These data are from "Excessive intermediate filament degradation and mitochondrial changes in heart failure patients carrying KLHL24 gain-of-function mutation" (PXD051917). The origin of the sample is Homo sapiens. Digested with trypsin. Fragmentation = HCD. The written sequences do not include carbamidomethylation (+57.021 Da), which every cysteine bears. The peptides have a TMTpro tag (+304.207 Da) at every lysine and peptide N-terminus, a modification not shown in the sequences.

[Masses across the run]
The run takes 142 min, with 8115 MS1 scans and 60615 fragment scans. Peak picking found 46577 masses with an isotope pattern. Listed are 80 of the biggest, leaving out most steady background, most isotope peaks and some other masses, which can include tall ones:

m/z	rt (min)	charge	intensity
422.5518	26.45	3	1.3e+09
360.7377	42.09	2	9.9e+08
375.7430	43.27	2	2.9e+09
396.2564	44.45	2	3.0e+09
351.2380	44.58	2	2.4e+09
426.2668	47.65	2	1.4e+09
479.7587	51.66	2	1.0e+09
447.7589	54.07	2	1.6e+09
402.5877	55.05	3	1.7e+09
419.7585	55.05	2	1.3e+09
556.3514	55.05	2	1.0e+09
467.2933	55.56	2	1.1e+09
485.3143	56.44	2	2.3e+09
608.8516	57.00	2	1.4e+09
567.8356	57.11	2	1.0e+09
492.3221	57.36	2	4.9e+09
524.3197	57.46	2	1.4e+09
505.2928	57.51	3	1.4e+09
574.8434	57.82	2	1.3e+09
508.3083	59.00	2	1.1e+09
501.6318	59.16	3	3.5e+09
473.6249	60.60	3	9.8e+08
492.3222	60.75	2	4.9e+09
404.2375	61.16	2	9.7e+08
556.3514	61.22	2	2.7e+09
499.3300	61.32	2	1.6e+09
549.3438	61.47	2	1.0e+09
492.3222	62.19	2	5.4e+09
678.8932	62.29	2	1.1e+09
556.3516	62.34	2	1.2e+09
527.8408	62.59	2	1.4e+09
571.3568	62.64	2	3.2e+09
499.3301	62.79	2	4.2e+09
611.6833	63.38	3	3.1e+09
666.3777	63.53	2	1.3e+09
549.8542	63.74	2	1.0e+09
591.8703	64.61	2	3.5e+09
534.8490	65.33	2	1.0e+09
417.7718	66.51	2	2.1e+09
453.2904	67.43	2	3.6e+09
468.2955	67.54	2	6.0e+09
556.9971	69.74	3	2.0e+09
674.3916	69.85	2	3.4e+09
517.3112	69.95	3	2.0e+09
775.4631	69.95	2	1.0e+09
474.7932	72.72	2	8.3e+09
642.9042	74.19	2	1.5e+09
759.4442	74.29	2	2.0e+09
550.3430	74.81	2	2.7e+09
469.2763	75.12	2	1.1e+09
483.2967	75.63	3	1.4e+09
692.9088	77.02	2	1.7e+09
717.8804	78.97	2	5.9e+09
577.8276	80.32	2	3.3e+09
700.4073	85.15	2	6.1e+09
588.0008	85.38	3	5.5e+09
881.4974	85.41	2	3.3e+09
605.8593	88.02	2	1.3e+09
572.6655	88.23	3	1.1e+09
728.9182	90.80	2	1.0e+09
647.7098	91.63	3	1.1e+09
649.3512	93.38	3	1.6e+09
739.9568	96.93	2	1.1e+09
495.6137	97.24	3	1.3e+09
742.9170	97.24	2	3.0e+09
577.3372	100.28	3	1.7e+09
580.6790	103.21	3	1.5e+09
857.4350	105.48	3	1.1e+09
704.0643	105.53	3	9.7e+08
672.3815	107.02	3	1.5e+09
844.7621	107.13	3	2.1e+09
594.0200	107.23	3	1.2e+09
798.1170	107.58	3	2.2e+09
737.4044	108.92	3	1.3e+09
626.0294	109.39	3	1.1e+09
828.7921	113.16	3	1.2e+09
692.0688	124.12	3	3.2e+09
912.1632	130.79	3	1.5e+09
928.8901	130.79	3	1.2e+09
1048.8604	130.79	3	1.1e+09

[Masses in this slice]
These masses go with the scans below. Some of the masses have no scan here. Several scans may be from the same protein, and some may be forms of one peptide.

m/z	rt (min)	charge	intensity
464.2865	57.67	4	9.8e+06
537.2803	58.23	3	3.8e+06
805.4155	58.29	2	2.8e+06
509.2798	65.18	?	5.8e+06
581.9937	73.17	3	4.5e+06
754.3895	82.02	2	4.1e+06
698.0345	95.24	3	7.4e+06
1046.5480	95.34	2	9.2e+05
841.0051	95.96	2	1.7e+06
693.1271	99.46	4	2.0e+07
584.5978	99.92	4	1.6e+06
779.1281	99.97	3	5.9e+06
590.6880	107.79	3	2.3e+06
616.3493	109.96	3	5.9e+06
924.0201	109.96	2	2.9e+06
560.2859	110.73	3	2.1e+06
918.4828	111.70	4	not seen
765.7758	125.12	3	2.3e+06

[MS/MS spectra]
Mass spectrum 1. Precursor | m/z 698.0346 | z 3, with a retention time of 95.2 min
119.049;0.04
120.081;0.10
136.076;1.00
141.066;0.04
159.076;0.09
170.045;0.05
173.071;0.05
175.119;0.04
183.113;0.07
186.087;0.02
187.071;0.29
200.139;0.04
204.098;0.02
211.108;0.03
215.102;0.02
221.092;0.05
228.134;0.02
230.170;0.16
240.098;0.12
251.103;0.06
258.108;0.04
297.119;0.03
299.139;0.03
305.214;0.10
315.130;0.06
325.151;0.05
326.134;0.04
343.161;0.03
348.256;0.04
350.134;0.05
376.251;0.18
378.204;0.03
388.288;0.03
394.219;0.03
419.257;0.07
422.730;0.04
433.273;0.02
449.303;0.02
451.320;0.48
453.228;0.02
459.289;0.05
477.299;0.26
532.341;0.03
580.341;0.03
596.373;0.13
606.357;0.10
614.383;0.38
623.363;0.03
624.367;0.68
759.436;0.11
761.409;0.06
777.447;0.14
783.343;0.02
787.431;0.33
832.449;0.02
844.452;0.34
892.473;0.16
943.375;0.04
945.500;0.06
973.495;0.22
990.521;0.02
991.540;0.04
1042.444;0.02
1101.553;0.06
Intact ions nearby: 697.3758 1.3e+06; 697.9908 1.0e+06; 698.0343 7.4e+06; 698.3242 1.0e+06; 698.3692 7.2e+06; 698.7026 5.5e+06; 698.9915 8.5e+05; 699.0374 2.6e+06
What each peak is:
y1+ 451.32
y2+ 614.38
y3+ 777.45
y4+ 892.47
y5+ 991.54
b1+ 376.25
b2+ 477.30
b3+ 624.37
b4+ 787.43
b5+ 844.45
b6+ 973.50
b7+ 1101.55
y3-H2O+ 759.44
b2-H2O+ 459.29
b3-H2O+ 606.36
a1+ 348.26
a2+ 449.30
a3+ 596.37
a6+ 945.50
int(GE-CO) 159.08
int(GE) 187.07
int(QV-CO) 200.14
int(VD) 215.10
int(YG) 221.09
int(QV) 228.13
int(EQ-H2O) 240.10
int(EQ) 258.11
int(GEQ-H2O) 297.12
int(GEQ) 315.13
int(QVD) 343.16
int(YGE) 350.13
Imm-F 120.08
Imm-Y 136.08
cleaved tag 305.21
First choice: ATFYGEQVDYYK, 99%
Protein: Ras GTPase-activating-like protein IQGAP1 (IQGAP1, P46940)

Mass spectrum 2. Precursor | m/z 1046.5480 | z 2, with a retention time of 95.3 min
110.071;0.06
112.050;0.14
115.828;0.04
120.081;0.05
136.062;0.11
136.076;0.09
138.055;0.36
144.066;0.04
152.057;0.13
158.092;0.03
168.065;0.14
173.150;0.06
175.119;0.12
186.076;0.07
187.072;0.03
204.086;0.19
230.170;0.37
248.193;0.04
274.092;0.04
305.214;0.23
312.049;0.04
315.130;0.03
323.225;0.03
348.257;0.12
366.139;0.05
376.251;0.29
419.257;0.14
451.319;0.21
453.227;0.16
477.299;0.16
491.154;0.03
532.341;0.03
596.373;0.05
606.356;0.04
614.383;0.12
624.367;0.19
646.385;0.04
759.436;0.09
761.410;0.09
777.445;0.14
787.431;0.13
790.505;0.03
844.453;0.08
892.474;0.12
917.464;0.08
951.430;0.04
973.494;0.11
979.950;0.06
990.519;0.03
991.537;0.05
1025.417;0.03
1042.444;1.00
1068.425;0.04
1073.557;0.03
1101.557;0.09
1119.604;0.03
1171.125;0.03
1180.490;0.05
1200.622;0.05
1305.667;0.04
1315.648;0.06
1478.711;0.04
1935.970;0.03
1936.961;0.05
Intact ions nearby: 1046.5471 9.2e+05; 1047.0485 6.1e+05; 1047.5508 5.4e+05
The same neutral mass as scan 1, at another charge and at about the same time. The peaks in common include that scan's b5+, b6+, b7+, y1+, y2+, y3+, y4+ and y5+.
What each peak is:
y1+ 451.32
y2+ 614.38
y3+ 777.45
y4+ 892.47
y5+ 991.54
y6+ 1119.60
y8+ 1305.67
b1+ 376.25
b2+ 477.30
b3+ 624.37
b4+ 787.43
b5+ 844.45
b6+ 973.49
b7+ 1101.56
b8+ 1200.62
b9+ 1315.65
b10+ 1478.71
y3-H2O+ 759.44
b3-H2O+ 606.36
a1+ 348.26
a3+ 596.37
a7+ 1073.56
int(GEQ) 315.13
Imm-F 120.08
Imm-Y 136.08
cleaved tag 305.21
First choice: ATFYGEQVDYYK, 99%
Protein: Ras GTPase-activating-like protein IQGAP1 (IQGAP1, P46940)

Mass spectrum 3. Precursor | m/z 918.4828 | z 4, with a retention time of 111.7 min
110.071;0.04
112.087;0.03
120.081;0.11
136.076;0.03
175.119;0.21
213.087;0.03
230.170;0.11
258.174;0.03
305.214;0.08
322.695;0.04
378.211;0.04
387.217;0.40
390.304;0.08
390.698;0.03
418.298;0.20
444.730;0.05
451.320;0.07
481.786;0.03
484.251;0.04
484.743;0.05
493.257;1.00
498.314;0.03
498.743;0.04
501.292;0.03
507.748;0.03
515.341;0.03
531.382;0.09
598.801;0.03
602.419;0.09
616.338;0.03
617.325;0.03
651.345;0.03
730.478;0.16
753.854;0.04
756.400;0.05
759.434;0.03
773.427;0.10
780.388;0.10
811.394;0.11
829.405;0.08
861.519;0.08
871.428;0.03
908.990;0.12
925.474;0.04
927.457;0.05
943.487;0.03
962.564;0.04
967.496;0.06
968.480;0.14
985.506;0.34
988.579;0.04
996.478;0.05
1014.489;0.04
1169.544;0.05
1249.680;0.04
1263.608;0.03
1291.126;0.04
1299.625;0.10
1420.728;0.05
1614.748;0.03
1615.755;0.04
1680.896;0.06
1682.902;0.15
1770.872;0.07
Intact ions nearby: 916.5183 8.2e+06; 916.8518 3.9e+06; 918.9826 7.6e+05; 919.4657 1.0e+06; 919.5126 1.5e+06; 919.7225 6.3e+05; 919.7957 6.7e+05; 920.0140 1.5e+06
What each peak is:
y1+ 451.32
y12++ 759.43
b3+ 651.35
b4+ 780.39
b5+ 927.46
b6+ 1014.49
y4-H2O+ 730.48
b6-H2O+ 996.48
Imm-R-NH3 112.09
Imm-F 120.08
cleaved tag 305.21
First choice: SQMEFSISALSIQEPSNGTAASEPRPLSK, 60%
Protein: Uncharacterized protein C1orf198 (C1orf198, Q9H425), if the peptide is right

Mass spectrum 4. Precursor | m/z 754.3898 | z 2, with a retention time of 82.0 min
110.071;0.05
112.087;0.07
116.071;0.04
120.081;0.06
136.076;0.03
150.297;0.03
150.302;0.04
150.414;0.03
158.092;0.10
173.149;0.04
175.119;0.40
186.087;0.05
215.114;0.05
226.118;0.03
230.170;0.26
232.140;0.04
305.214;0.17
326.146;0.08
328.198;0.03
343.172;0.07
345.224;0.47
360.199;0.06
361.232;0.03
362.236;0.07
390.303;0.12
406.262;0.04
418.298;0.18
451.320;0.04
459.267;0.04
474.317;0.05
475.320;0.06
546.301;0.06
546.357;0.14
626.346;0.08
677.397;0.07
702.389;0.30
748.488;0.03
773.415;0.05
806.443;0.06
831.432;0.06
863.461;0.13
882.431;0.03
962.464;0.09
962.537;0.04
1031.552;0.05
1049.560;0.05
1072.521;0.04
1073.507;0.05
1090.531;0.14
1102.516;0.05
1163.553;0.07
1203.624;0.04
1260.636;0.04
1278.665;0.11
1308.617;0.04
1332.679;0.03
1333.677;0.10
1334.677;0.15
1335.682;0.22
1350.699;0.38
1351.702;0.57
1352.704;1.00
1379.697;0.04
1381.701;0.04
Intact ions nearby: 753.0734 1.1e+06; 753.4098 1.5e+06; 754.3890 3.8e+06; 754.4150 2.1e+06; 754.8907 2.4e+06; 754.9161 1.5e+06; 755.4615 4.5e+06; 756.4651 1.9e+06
What each peak is:
y1+ 175.12
y2+ 232.14
y3+ 345.22
y8+ 882.43
y10+ 1102.52
b1+ 406.26
b3+ 626.35
b4+ 773.42
b8+ 1163.55
y1-NH3+ 158.09
y2-NH3+ 215.11
y3-NH3+ 328.20
Imm-R-NH3 112.09
Imm-F 120.08
Imm-Y 136.08
cleaved tag 305.21
First choice: TGYFSSTDLGR, 99%
Protein: Activating signal cointegrator 1 complex subunit 3 (ASCC3, Q8N3C0)
Likely co-fragmented peptide: LQMEGVSVGQR (2+), giving y3+ 360.20, y4+ 459.27, y5+ 546.30, b2+ 546.36, b3+ 677.40, y7+ 702.39, b4+ 806.44, y8+ 831.43, b5+ 863.46, b7+ 1049.56, y10+ 1090.53

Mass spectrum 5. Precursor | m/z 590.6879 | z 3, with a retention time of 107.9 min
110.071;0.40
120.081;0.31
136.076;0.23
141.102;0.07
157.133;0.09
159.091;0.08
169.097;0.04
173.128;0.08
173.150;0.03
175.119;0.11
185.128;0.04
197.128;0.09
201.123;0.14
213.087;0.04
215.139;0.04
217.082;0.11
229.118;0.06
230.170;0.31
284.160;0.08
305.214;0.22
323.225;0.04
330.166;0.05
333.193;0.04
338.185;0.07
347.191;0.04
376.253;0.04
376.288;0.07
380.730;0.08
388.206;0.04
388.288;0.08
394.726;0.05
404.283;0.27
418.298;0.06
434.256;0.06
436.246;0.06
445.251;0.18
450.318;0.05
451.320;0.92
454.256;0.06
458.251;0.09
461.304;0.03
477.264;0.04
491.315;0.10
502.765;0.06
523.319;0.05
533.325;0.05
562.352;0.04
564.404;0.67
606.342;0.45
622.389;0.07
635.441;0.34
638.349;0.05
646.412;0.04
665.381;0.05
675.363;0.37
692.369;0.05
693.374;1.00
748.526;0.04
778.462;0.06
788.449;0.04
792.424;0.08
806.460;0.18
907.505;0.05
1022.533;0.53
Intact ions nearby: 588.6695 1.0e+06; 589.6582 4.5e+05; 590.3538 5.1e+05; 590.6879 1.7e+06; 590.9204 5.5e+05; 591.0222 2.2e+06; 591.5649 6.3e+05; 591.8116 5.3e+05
What each peak is:
y1+ 451.32
y2+ 564.40
y3+ 635.44
y4+ 748.53
b1+ 404.28
b2+ 491.32
b3+ 606.34
b4+ 693.37
b5+ 806.46
b6+ 907.51
b7+ 1022.53
b4-H2O+ 675.36
b5-H2O+ 788.45
a1+ 376.29
a4+ 665.38
a5+ 778.46
int(LA-CO) 157.13
int(SL-CO) 173.13
int(LA) 185.13
int(LT-H2O) 197.13
int(SL) 201.12
int(LT) 215.14
int(TD) 217.08
int(DL) 229.12
int(LTD) 330.17
cleaved tag 305.21
First choice: VSDSLTDLALK, 99%
Protein: Activating signal cointegrator 1 complex subunit 3 (ASCC3, Q8N3C0)

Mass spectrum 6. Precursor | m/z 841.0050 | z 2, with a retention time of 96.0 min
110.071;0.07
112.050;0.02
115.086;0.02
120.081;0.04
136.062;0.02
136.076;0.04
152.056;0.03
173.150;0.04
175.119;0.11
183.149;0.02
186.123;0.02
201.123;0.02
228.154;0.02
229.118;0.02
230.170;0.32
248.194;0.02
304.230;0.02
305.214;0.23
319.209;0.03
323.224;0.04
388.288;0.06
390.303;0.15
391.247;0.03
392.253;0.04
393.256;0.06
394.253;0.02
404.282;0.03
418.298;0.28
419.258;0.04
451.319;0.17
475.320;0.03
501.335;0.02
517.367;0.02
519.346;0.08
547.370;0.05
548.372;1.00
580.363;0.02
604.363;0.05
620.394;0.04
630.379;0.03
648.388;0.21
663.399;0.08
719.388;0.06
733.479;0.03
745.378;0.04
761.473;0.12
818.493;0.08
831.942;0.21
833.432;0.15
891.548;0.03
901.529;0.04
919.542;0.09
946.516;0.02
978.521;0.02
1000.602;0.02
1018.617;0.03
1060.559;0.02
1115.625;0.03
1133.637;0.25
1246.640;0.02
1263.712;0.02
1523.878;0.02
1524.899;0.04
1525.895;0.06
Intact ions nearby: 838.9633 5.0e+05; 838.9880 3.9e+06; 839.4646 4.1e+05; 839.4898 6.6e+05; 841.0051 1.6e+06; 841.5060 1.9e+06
What each peak is:
y1+ 451.32
y2+ 548.37
y3+ 663.40
y9+ 1263.71
b1+ 418.30
b2+ 519.35
b3+ 648.39
b4+ 761.47
b5+ 818.49
b6+ 919.54
b7+ 1018.62
b8+ 1133.64
b2-H2O+ 501.34
b3-H2O+ 630.38
b6-H2O+ 901.53
b7-H2O+ 1000.60
b8-H2O+ 1115.63
a1+ 390.30
a3+ 620.39
a4+ 733.48
a6+ 891.55
int(TV) 201.12
cleaved tag 305.21
First choice: LTELGTVDPK, 99%
Protein: Ras GTPase-activating-like protein IQGAP1 (IQGAP1, P46940)

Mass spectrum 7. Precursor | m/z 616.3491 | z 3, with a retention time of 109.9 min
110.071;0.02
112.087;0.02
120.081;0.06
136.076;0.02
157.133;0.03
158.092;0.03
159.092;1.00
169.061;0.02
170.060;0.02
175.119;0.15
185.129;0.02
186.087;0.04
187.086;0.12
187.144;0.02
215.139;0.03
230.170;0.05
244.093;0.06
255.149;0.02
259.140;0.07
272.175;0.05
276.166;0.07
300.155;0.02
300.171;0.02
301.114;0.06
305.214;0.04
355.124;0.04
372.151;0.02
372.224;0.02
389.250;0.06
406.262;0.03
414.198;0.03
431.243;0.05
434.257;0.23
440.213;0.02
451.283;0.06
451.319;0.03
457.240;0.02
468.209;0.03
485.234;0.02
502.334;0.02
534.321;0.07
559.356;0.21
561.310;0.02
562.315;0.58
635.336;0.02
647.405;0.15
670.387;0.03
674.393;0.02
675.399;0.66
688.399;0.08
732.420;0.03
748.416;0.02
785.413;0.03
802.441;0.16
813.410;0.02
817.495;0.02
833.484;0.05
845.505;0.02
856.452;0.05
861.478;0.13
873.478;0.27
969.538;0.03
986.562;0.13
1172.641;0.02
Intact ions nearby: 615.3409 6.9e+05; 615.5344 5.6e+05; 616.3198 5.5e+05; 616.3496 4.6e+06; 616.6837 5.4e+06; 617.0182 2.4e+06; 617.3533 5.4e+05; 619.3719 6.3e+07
What each peak is:
y1+ 175.12
y2+ 276.17
y3+ 389.25
y4+ 502.33
y5+ 559.36
y6+ 688.40
y7+ 802.44
y8+ 873.48
y9+ 986.56
y10+ 1172.64
b1+ 434.26
b2+ 562.32
b3+ 675.40
b4+ 861.48
y1-NH3+ 158.09
y2-NH3+ 259.14
y3-NH3+ 372.22
y6-H2O+ 670.39
y7-NH3+ 785.41
y8-NH3+ 856.45
y9-NH3+ 969.54
a1+ 406.26
a2+ 534.32
a3+ 647.41
a4+ 833.48
int(LA-CO) 157.13
int(LA) 185.13
int(AN) 186.09
int(IT-CO) 187.14
int(IT) 215.14
int(NE) 244.09
int(LW-CO) 272.18
int(EGL) 300.16
int(LW) 300.17
int(NEG) 301.11
int(ANEG) 372.15
int(NEGL) 414.20
Imm-R-NH3 112.09
Imm-W 159.09
cleaved tag 305.21
First choice: EQLWLANEGLITR, 99%
Protein: Ras GTPase-activating-like protein IQGAP1 (IQGAP1, P46940)

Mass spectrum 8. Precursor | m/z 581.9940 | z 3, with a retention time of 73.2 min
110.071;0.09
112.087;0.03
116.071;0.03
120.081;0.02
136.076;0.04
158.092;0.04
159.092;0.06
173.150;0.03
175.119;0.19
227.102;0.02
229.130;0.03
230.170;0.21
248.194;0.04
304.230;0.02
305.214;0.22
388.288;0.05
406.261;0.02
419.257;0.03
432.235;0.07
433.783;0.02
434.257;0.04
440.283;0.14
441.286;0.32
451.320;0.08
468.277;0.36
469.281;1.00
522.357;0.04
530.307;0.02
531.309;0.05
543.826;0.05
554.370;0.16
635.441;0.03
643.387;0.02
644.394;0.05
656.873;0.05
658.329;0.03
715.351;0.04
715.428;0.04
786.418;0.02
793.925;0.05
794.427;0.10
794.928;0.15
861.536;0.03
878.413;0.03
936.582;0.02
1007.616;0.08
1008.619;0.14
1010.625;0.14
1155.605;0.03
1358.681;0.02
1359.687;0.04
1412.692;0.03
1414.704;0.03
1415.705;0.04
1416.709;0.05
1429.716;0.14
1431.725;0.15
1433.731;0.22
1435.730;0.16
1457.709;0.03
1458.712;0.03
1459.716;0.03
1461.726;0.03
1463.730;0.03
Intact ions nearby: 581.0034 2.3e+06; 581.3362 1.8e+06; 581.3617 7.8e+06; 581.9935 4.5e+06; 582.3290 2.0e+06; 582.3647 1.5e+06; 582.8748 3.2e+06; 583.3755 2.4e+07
What each peak is:
y1+ 175.12
y3+ 432.24
y5+ 658.33
y6+ 715.35
y7+ 878.41
b1+ 434.26
b2++ 433.78
b4++ 543.83
b6++ 656.87
y1-NH3+ 158.09
y2-NH3+ 229.13
a1+ 406.26
Imm-R-NH3 112.09
Imm-Y 136.08
Imm-W 159.09
cleaved tag 305.21
First choice: EKYGPEWAR, 90%
Protein: Uncharacterized protein C1orf198 (C1orf198, Q9H425)

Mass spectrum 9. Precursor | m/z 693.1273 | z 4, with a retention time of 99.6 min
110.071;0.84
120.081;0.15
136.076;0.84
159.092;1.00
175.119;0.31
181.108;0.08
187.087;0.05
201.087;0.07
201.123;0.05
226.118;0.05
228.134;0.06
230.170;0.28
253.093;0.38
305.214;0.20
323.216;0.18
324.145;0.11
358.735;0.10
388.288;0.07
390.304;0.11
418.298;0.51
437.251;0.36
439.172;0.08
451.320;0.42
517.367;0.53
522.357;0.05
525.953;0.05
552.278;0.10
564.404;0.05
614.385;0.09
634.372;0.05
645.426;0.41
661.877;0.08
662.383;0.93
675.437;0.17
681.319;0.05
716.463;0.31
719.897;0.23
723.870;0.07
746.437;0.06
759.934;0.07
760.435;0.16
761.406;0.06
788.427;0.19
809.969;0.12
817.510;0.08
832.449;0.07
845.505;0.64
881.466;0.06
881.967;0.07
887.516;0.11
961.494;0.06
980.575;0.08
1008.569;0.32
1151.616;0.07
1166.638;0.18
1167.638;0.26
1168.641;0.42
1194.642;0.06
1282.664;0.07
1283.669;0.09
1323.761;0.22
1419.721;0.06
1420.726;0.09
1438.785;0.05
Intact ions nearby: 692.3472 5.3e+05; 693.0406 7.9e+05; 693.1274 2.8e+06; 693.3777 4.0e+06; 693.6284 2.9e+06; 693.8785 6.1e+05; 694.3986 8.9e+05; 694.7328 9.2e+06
What each peak is:
y1+ 175.12
y3+ 437.25
y4+ 552.28
y5+ 681.32
y8+ 1323.76
y8++ 662.38
y9+ 1438.79
y9++ 719.90
y10++ 788.43
y10+++ 525.95
y11++ 881.47
b1+ 418.30
b2+ 517.37
b3+ 645.43
b4+ 716.46
b5+ 845.51
b6+ 1008.57
b7+ 1194.64
b9++ 723.87
a1+ 390.30
a5+ 817.51
a6+ 980.58
int(AE) 201.09
int(VQ) 228.13
int(HD) 253.09
int(WH) 324.15
int(WHD) 439.17
int(IKE) 675.44
int(PIKED) 887.52
Imm-H 110.07
Imm-Y 136.08
Imm-W 159.09
cleaved tag 305.21
y11++ isotope 881.97
First choice: LVQAEYWHDPIKEDVYR, 99%
Protein: Palmitoyl-protein thioesterase 1 (PPT1, P50897)

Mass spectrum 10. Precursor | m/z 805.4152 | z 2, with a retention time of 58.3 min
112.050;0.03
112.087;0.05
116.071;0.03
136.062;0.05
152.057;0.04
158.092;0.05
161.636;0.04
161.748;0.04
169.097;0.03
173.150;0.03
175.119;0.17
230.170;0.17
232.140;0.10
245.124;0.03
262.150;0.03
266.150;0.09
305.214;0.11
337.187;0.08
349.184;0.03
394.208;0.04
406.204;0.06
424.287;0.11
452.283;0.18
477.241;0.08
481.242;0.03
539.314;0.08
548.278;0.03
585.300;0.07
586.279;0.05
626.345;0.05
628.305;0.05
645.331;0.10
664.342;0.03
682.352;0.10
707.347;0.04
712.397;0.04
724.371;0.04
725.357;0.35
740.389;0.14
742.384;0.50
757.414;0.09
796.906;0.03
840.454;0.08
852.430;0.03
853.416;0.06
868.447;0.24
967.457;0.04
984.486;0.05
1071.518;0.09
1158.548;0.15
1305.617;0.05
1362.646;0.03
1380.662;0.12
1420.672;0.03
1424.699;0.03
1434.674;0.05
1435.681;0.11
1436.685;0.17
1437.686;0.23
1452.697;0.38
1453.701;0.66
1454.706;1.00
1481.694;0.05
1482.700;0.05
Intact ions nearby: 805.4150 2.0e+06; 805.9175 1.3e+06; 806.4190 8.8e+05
What each peak is:
y1+ 175.12
y2+ 262.15
y3+ 349.18
y4+ 406.20
y5+ 477.24
y6+ 548.28
y7+ 645.33
y8+ 742.38
y10+ 984.49
y11+ 1071.52
y12+ 1158.55
b1+ 452.28
b2+ 539.31
b3+ 626.35
b4+ 740.39
b5+ 868.45
y1-NH3+ 158.09
y2-NH3+ 245.12
y7-NH3+ 628.31
y8-H2O+ 724.37
y8-NH3+ 725.36
y9-H2O+ 852.43
y9-NH3+ 853.42
y10-NH3+ 967.46
a1+ 424.29
a4+ 712.40
a5+ 840.45
precursor-NH3++ 796.91
int(PPA) 266.15
int(PPAA) 337.19
int(QPPA) 394.21
int(PPAAGS) 481.24
Imm-R-NH3 112.09
cleaved tag 305.21
First choice: FSSNQPPAAGSSR, 99%
Protein: Inverted formin-2 (INF2, Q27J81)

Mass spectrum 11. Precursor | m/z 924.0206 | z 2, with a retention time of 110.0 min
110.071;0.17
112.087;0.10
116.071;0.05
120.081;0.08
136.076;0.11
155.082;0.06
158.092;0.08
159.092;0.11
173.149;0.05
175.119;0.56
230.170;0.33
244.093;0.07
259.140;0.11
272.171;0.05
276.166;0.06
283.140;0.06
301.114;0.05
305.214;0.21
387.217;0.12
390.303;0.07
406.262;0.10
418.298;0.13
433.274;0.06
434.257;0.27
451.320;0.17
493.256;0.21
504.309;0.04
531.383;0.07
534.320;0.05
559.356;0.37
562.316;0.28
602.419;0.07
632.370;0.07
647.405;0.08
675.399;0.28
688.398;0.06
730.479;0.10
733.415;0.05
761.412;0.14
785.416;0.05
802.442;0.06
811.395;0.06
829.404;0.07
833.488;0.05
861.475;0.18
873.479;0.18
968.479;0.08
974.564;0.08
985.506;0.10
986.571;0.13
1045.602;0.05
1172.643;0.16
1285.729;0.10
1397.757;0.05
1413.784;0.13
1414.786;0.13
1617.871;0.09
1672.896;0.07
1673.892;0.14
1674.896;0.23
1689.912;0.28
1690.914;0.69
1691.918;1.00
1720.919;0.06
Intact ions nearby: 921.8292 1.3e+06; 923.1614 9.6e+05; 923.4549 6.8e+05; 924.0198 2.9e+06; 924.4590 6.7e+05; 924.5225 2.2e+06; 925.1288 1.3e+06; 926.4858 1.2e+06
The same neutral mass as scan 7, in a different charge state and at about the same time. The peaks in common include that scan's y1+, y2+, y5+, y6+, y7+, y8+, y9+ and y10+.
What each peak is:
y1+ 175.12
y2+ 276.17
y5+ 559.36
y6+ 688.40
y7+ 802.44
y8+ 873.48
y9+ 986.57
y10+ 1172.64
y11+ 1285.73
y12+ 1413.78
b1+ 434.26
b2+ 562.32
b3+ 675.40
b4+ 861.48
b5+ 974.56
b6+ 1045.60
y1-NH3+ 158.09
y2-NH3+ 259.14
y7-NH3+ 785.42
a1+ 406.26
a2+ 534.32
a3+ 647.41
a4+ 833.49
int(NEG) 301.11
Imm-R-NH3 112.09
Imm-W 159.09
cleaved tag 305.21
y12+ isotope 1414.79
First choice: EQLWLANEGLITR, 99%
Protein: Ras GTPase-activating-like protein IQGAP1 (IQGAP1, P46940)

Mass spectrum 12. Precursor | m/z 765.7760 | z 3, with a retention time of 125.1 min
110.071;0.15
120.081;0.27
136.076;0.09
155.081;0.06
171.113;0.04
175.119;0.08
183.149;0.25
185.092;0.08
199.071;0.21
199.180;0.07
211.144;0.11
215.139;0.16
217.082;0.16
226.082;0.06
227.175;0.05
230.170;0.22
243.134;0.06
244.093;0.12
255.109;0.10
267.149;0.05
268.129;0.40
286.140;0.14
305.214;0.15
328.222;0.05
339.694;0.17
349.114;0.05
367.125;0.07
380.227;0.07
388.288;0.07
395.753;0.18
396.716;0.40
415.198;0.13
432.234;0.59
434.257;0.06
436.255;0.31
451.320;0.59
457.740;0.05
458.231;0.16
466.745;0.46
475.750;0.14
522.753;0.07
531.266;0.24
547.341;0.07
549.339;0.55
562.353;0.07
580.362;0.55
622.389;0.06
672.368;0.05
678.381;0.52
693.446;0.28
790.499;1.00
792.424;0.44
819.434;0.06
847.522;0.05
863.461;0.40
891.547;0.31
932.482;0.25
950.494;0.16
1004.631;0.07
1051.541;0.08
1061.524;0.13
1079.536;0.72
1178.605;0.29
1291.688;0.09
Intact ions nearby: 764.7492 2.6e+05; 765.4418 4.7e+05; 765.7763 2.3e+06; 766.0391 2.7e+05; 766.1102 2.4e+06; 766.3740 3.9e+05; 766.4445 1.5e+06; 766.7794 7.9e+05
What each peak is:
y1+ 451.32
y2+ 580.36
y3+ 693.45
y4+ 790.50
y4++ 395.75
y5+ 891.55
y6+ 1004.63
b1+ 436.26
b2+ 549.34
b3+ 678.38
b4+ 792.42
b5+ 863.46
b6+ 950.49
b7+ 1079.54
b8+ 1178.61
b9+ 1291.69
y2-H2O+ 562.35
b6-H2O+ 932.48
b7-H2O+ 1061.52
a7+ 1051.54
int(PL-CO) 183.15
int(SE-H2O) 199.07
int(LI-CO) 199.18
int(PL) 211.14
int(IT) 215.14
int(SE) 217.08
int(EN-H2O) 226.08
int(LI) 227.18
int(IE) 243.13
int(EN) 244.09
int(LIT) 328.22
cleaved tag 305.21
First choice: MIENASEVLITPLEK, 99%
Protein: Rho GTPase-activating protein 26 (ARHGAP26, Q9UNA1)

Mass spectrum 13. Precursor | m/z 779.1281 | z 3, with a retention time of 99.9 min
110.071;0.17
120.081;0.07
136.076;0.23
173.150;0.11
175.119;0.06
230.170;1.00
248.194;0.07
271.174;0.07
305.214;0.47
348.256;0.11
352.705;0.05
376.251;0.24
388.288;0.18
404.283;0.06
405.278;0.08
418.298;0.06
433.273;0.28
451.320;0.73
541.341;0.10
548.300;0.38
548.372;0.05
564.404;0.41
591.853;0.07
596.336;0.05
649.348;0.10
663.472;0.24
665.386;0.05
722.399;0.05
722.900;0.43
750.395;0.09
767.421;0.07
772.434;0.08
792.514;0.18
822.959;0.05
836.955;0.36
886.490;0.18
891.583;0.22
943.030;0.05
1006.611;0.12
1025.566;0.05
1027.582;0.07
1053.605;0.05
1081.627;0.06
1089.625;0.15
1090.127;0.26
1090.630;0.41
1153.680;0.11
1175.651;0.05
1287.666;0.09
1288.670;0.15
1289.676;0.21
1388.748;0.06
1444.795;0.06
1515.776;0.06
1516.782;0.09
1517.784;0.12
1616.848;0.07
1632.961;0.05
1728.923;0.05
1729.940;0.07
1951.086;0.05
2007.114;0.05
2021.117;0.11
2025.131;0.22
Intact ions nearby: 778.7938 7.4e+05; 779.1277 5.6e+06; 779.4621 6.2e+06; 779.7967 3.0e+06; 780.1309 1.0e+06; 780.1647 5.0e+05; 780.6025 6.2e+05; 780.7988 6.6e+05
What each peak is:
y1+ 451.32
y2+ 564.40
y3+ 663.47
y4+ 792.51
y5+ 891.58
y6+ 1006.61
y7+ 1153.68
b1+ 376.25
b2+ 433.27
b3+ 548.30
b4+ 649.35
b5+ 750.40
b6++ 591.85
b7++ 665.39
b8+ 1444.80
b8++ 722.90
b9++ 772.43
b10++ 836.96
b11++ 886.49
b12++ 943.03
a1+ 348.26
a2+ 405.28
a5+ 722.40
Imm-F 120.08
cleaved tag 305.21
First choice: AGDTTKFDVEVLK, 99%
Protein: Inverted formin-2 (INF2, Q27J81)

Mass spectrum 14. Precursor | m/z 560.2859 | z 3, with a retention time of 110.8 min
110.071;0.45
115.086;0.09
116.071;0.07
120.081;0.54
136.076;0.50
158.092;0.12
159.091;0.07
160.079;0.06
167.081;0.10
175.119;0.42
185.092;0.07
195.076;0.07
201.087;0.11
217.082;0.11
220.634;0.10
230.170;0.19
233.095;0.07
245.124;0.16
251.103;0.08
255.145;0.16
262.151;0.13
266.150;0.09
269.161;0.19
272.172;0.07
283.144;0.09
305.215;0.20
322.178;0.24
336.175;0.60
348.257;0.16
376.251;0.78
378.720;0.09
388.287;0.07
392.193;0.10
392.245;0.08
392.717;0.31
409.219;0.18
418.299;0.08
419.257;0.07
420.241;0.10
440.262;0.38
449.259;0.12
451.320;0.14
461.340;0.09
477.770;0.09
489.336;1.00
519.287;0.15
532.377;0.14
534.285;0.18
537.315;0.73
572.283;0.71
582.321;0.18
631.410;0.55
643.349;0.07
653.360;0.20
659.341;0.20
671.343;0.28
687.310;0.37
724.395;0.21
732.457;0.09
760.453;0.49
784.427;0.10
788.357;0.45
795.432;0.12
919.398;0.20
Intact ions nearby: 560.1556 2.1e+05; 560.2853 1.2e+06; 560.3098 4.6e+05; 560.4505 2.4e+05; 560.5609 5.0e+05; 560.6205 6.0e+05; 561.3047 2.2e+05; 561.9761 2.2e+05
What each peak is:
y1+ 175.12
y2+ 262.15
y3+ 409.22
y4+ 572.28
y5+ 687.31
y6+ 788.36
y7+ 919.40
b1+ 376.25
b2+ 489.34
b4+ 631.41
b5+ 760.45
y1-NH3+ 158.09
y2-NH3+ 245.12
y3-NH3+ 392.19
a1+ 348.26
a2+ 461.34
a3+ 532.38
a5+ 732.46
int(AE) 201.09
int(TD) 217.08
int(MT) 233.10
Imm-F 120.08
Imm-Y 136.08
cleaved tag 305.22
First choice: ALAAEMTDYFSR, 99%
Protein: Activating signal cointegrator 1 complex subunit 3 (ASCC3, Q8N3C0)
Likely co-fragmented peptide: DNHLLGTFDLTGIPPAPR (4+), giving y2+ 272.17, y4+ 440.26, b2+ 534.29, y5+ 537.32, b3+ 671.34, b4+ 784.43

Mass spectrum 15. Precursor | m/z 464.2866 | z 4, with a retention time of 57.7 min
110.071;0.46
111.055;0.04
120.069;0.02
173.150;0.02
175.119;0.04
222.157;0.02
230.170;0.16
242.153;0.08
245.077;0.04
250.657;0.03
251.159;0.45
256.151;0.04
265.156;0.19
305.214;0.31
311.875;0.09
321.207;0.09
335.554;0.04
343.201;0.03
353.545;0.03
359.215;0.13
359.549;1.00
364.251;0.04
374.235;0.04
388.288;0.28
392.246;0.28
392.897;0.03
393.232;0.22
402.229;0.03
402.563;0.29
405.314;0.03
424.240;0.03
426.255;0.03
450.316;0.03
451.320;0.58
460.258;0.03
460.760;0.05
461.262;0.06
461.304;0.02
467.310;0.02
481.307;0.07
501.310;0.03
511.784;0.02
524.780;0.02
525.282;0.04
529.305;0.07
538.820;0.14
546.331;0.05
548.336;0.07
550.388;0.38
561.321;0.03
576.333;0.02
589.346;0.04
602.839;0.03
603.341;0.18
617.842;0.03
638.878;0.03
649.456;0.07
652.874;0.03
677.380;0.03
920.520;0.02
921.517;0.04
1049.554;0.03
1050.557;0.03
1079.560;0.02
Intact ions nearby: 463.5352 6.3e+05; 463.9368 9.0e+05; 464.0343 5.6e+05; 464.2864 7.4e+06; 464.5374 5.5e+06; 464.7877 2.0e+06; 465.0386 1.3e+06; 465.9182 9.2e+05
What each peak is:
y1+ 451.32
y2+ 550.39
y3+ 649.46
b1+ 392.25
b2+ 529.31
b2++ 265.16
b3++ 481.31
b3+++ 321.21
b4++ 538.82
b4+++ 359.55
b5++ 603.34
b5+++ 402.56
b6++ 652.87
b2-H2O++ 256.15
a1+ 364.25
a2+ 501.31
int(DE) 245.08
int(KD) 548.34
int(KDE) 677.38
Imm-H 110.07
cleaved tag 305.21
First choice: SHKDEVVK, 99%
Protein: Ras GTPase-activating-like protein IQGAP1 (IQGAP1, P46940)

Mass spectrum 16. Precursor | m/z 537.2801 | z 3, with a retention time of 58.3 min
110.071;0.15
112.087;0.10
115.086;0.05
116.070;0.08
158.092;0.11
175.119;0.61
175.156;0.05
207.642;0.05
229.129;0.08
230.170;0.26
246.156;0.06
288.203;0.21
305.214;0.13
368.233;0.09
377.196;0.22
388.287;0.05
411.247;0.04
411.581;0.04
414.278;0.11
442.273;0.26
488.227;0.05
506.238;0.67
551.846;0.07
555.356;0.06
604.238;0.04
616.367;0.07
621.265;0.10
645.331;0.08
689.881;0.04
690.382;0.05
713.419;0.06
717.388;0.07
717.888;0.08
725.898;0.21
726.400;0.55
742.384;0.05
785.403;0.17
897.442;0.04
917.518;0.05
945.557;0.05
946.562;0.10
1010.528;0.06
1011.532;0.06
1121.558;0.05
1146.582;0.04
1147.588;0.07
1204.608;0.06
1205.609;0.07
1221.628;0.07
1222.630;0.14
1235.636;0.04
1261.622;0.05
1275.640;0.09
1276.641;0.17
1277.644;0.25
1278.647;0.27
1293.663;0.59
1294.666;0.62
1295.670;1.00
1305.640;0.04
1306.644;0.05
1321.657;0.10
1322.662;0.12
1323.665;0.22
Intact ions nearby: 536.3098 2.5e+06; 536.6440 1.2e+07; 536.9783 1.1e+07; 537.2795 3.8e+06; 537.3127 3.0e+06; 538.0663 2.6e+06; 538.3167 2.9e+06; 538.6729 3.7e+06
The same neutral mass as scan 10, in a different charge state and at about the same time. The peaks in common include scan 10's y1+, y7+ and y8+.
What each peak is:
y1+ 175.12
y7+ 645.33
y8+ 742.38
b9+ 1204.61
y1-NH3+ 158.09
Imm-R-NH3 112.09
cleaved tag 305.21
b9+ isotope 1205.61
First choice: FSSNQPPAAGSSR, 90%
Protein: Inverted formin-2 (INF2, Q27J81)

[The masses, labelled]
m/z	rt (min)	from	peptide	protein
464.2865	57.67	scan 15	SHKDEVVK	IQGAP1
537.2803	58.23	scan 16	FSSNQPPAAGSSR	INF2
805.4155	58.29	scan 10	FSSNQPPAAGSSR	INF2
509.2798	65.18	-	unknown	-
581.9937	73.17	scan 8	EKYGPEWAR	C1orf198
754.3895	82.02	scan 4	TGYFSSTDLGR	ASCC3
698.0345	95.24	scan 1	ATFYGEQVDYYK	IQGAP1
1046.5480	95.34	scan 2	ATFYGEQVDYYK	IQGAP1
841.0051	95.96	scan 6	LTELGTVDPK	IQGAP1
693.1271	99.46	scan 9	LVQAEYWHDPIKEDVYR	PPT1
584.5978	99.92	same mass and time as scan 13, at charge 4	AGDTTKFDVEVLK	INF2
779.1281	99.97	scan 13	AGDTTKFDVEVLK	INF2
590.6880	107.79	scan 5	VSDSLTDLALK	ASCC3
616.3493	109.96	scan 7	EQLWLANEGLITR	IQGAP1
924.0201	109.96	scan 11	EQLWLANEGLITR	IQGAP1
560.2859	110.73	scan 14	ALAAEMTDYFSR	ASCC3
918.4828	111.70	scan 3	SQMEFSISALSIQEPSNGTAASEPRPLSK (uncertain)	C1orf198, if the peptide is right
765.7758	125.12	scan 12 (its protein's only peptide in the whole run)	MIENASEVLITPLEK	ARHGAP26 (rests on one peptide)

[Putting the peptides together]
- Scans 1, 2, 6, 7, 11 and 15: 4 peptides of Ras GTPase-activating-like protein IQGAP1 (IQGAP1, P46940). These scans cover residues 739-751, 804-811, 1466-1475 and 1517-1528 of its 1657 residues.
- Scans 4, 5 and 14: 3 peptides of Activating signal cointegrator 1 complex subunit 3 (ASCC3, Q8N3C0). These scans cover residues 541-552, 973-983 and 2192-2202 of its 2202 residues.
- Scans 10, 13 and 16: 2 peptides of Inverted formin-2 (INF2, Q27J81). These scans cover residues 661-673 and 1116-1128 of its 1249 residues.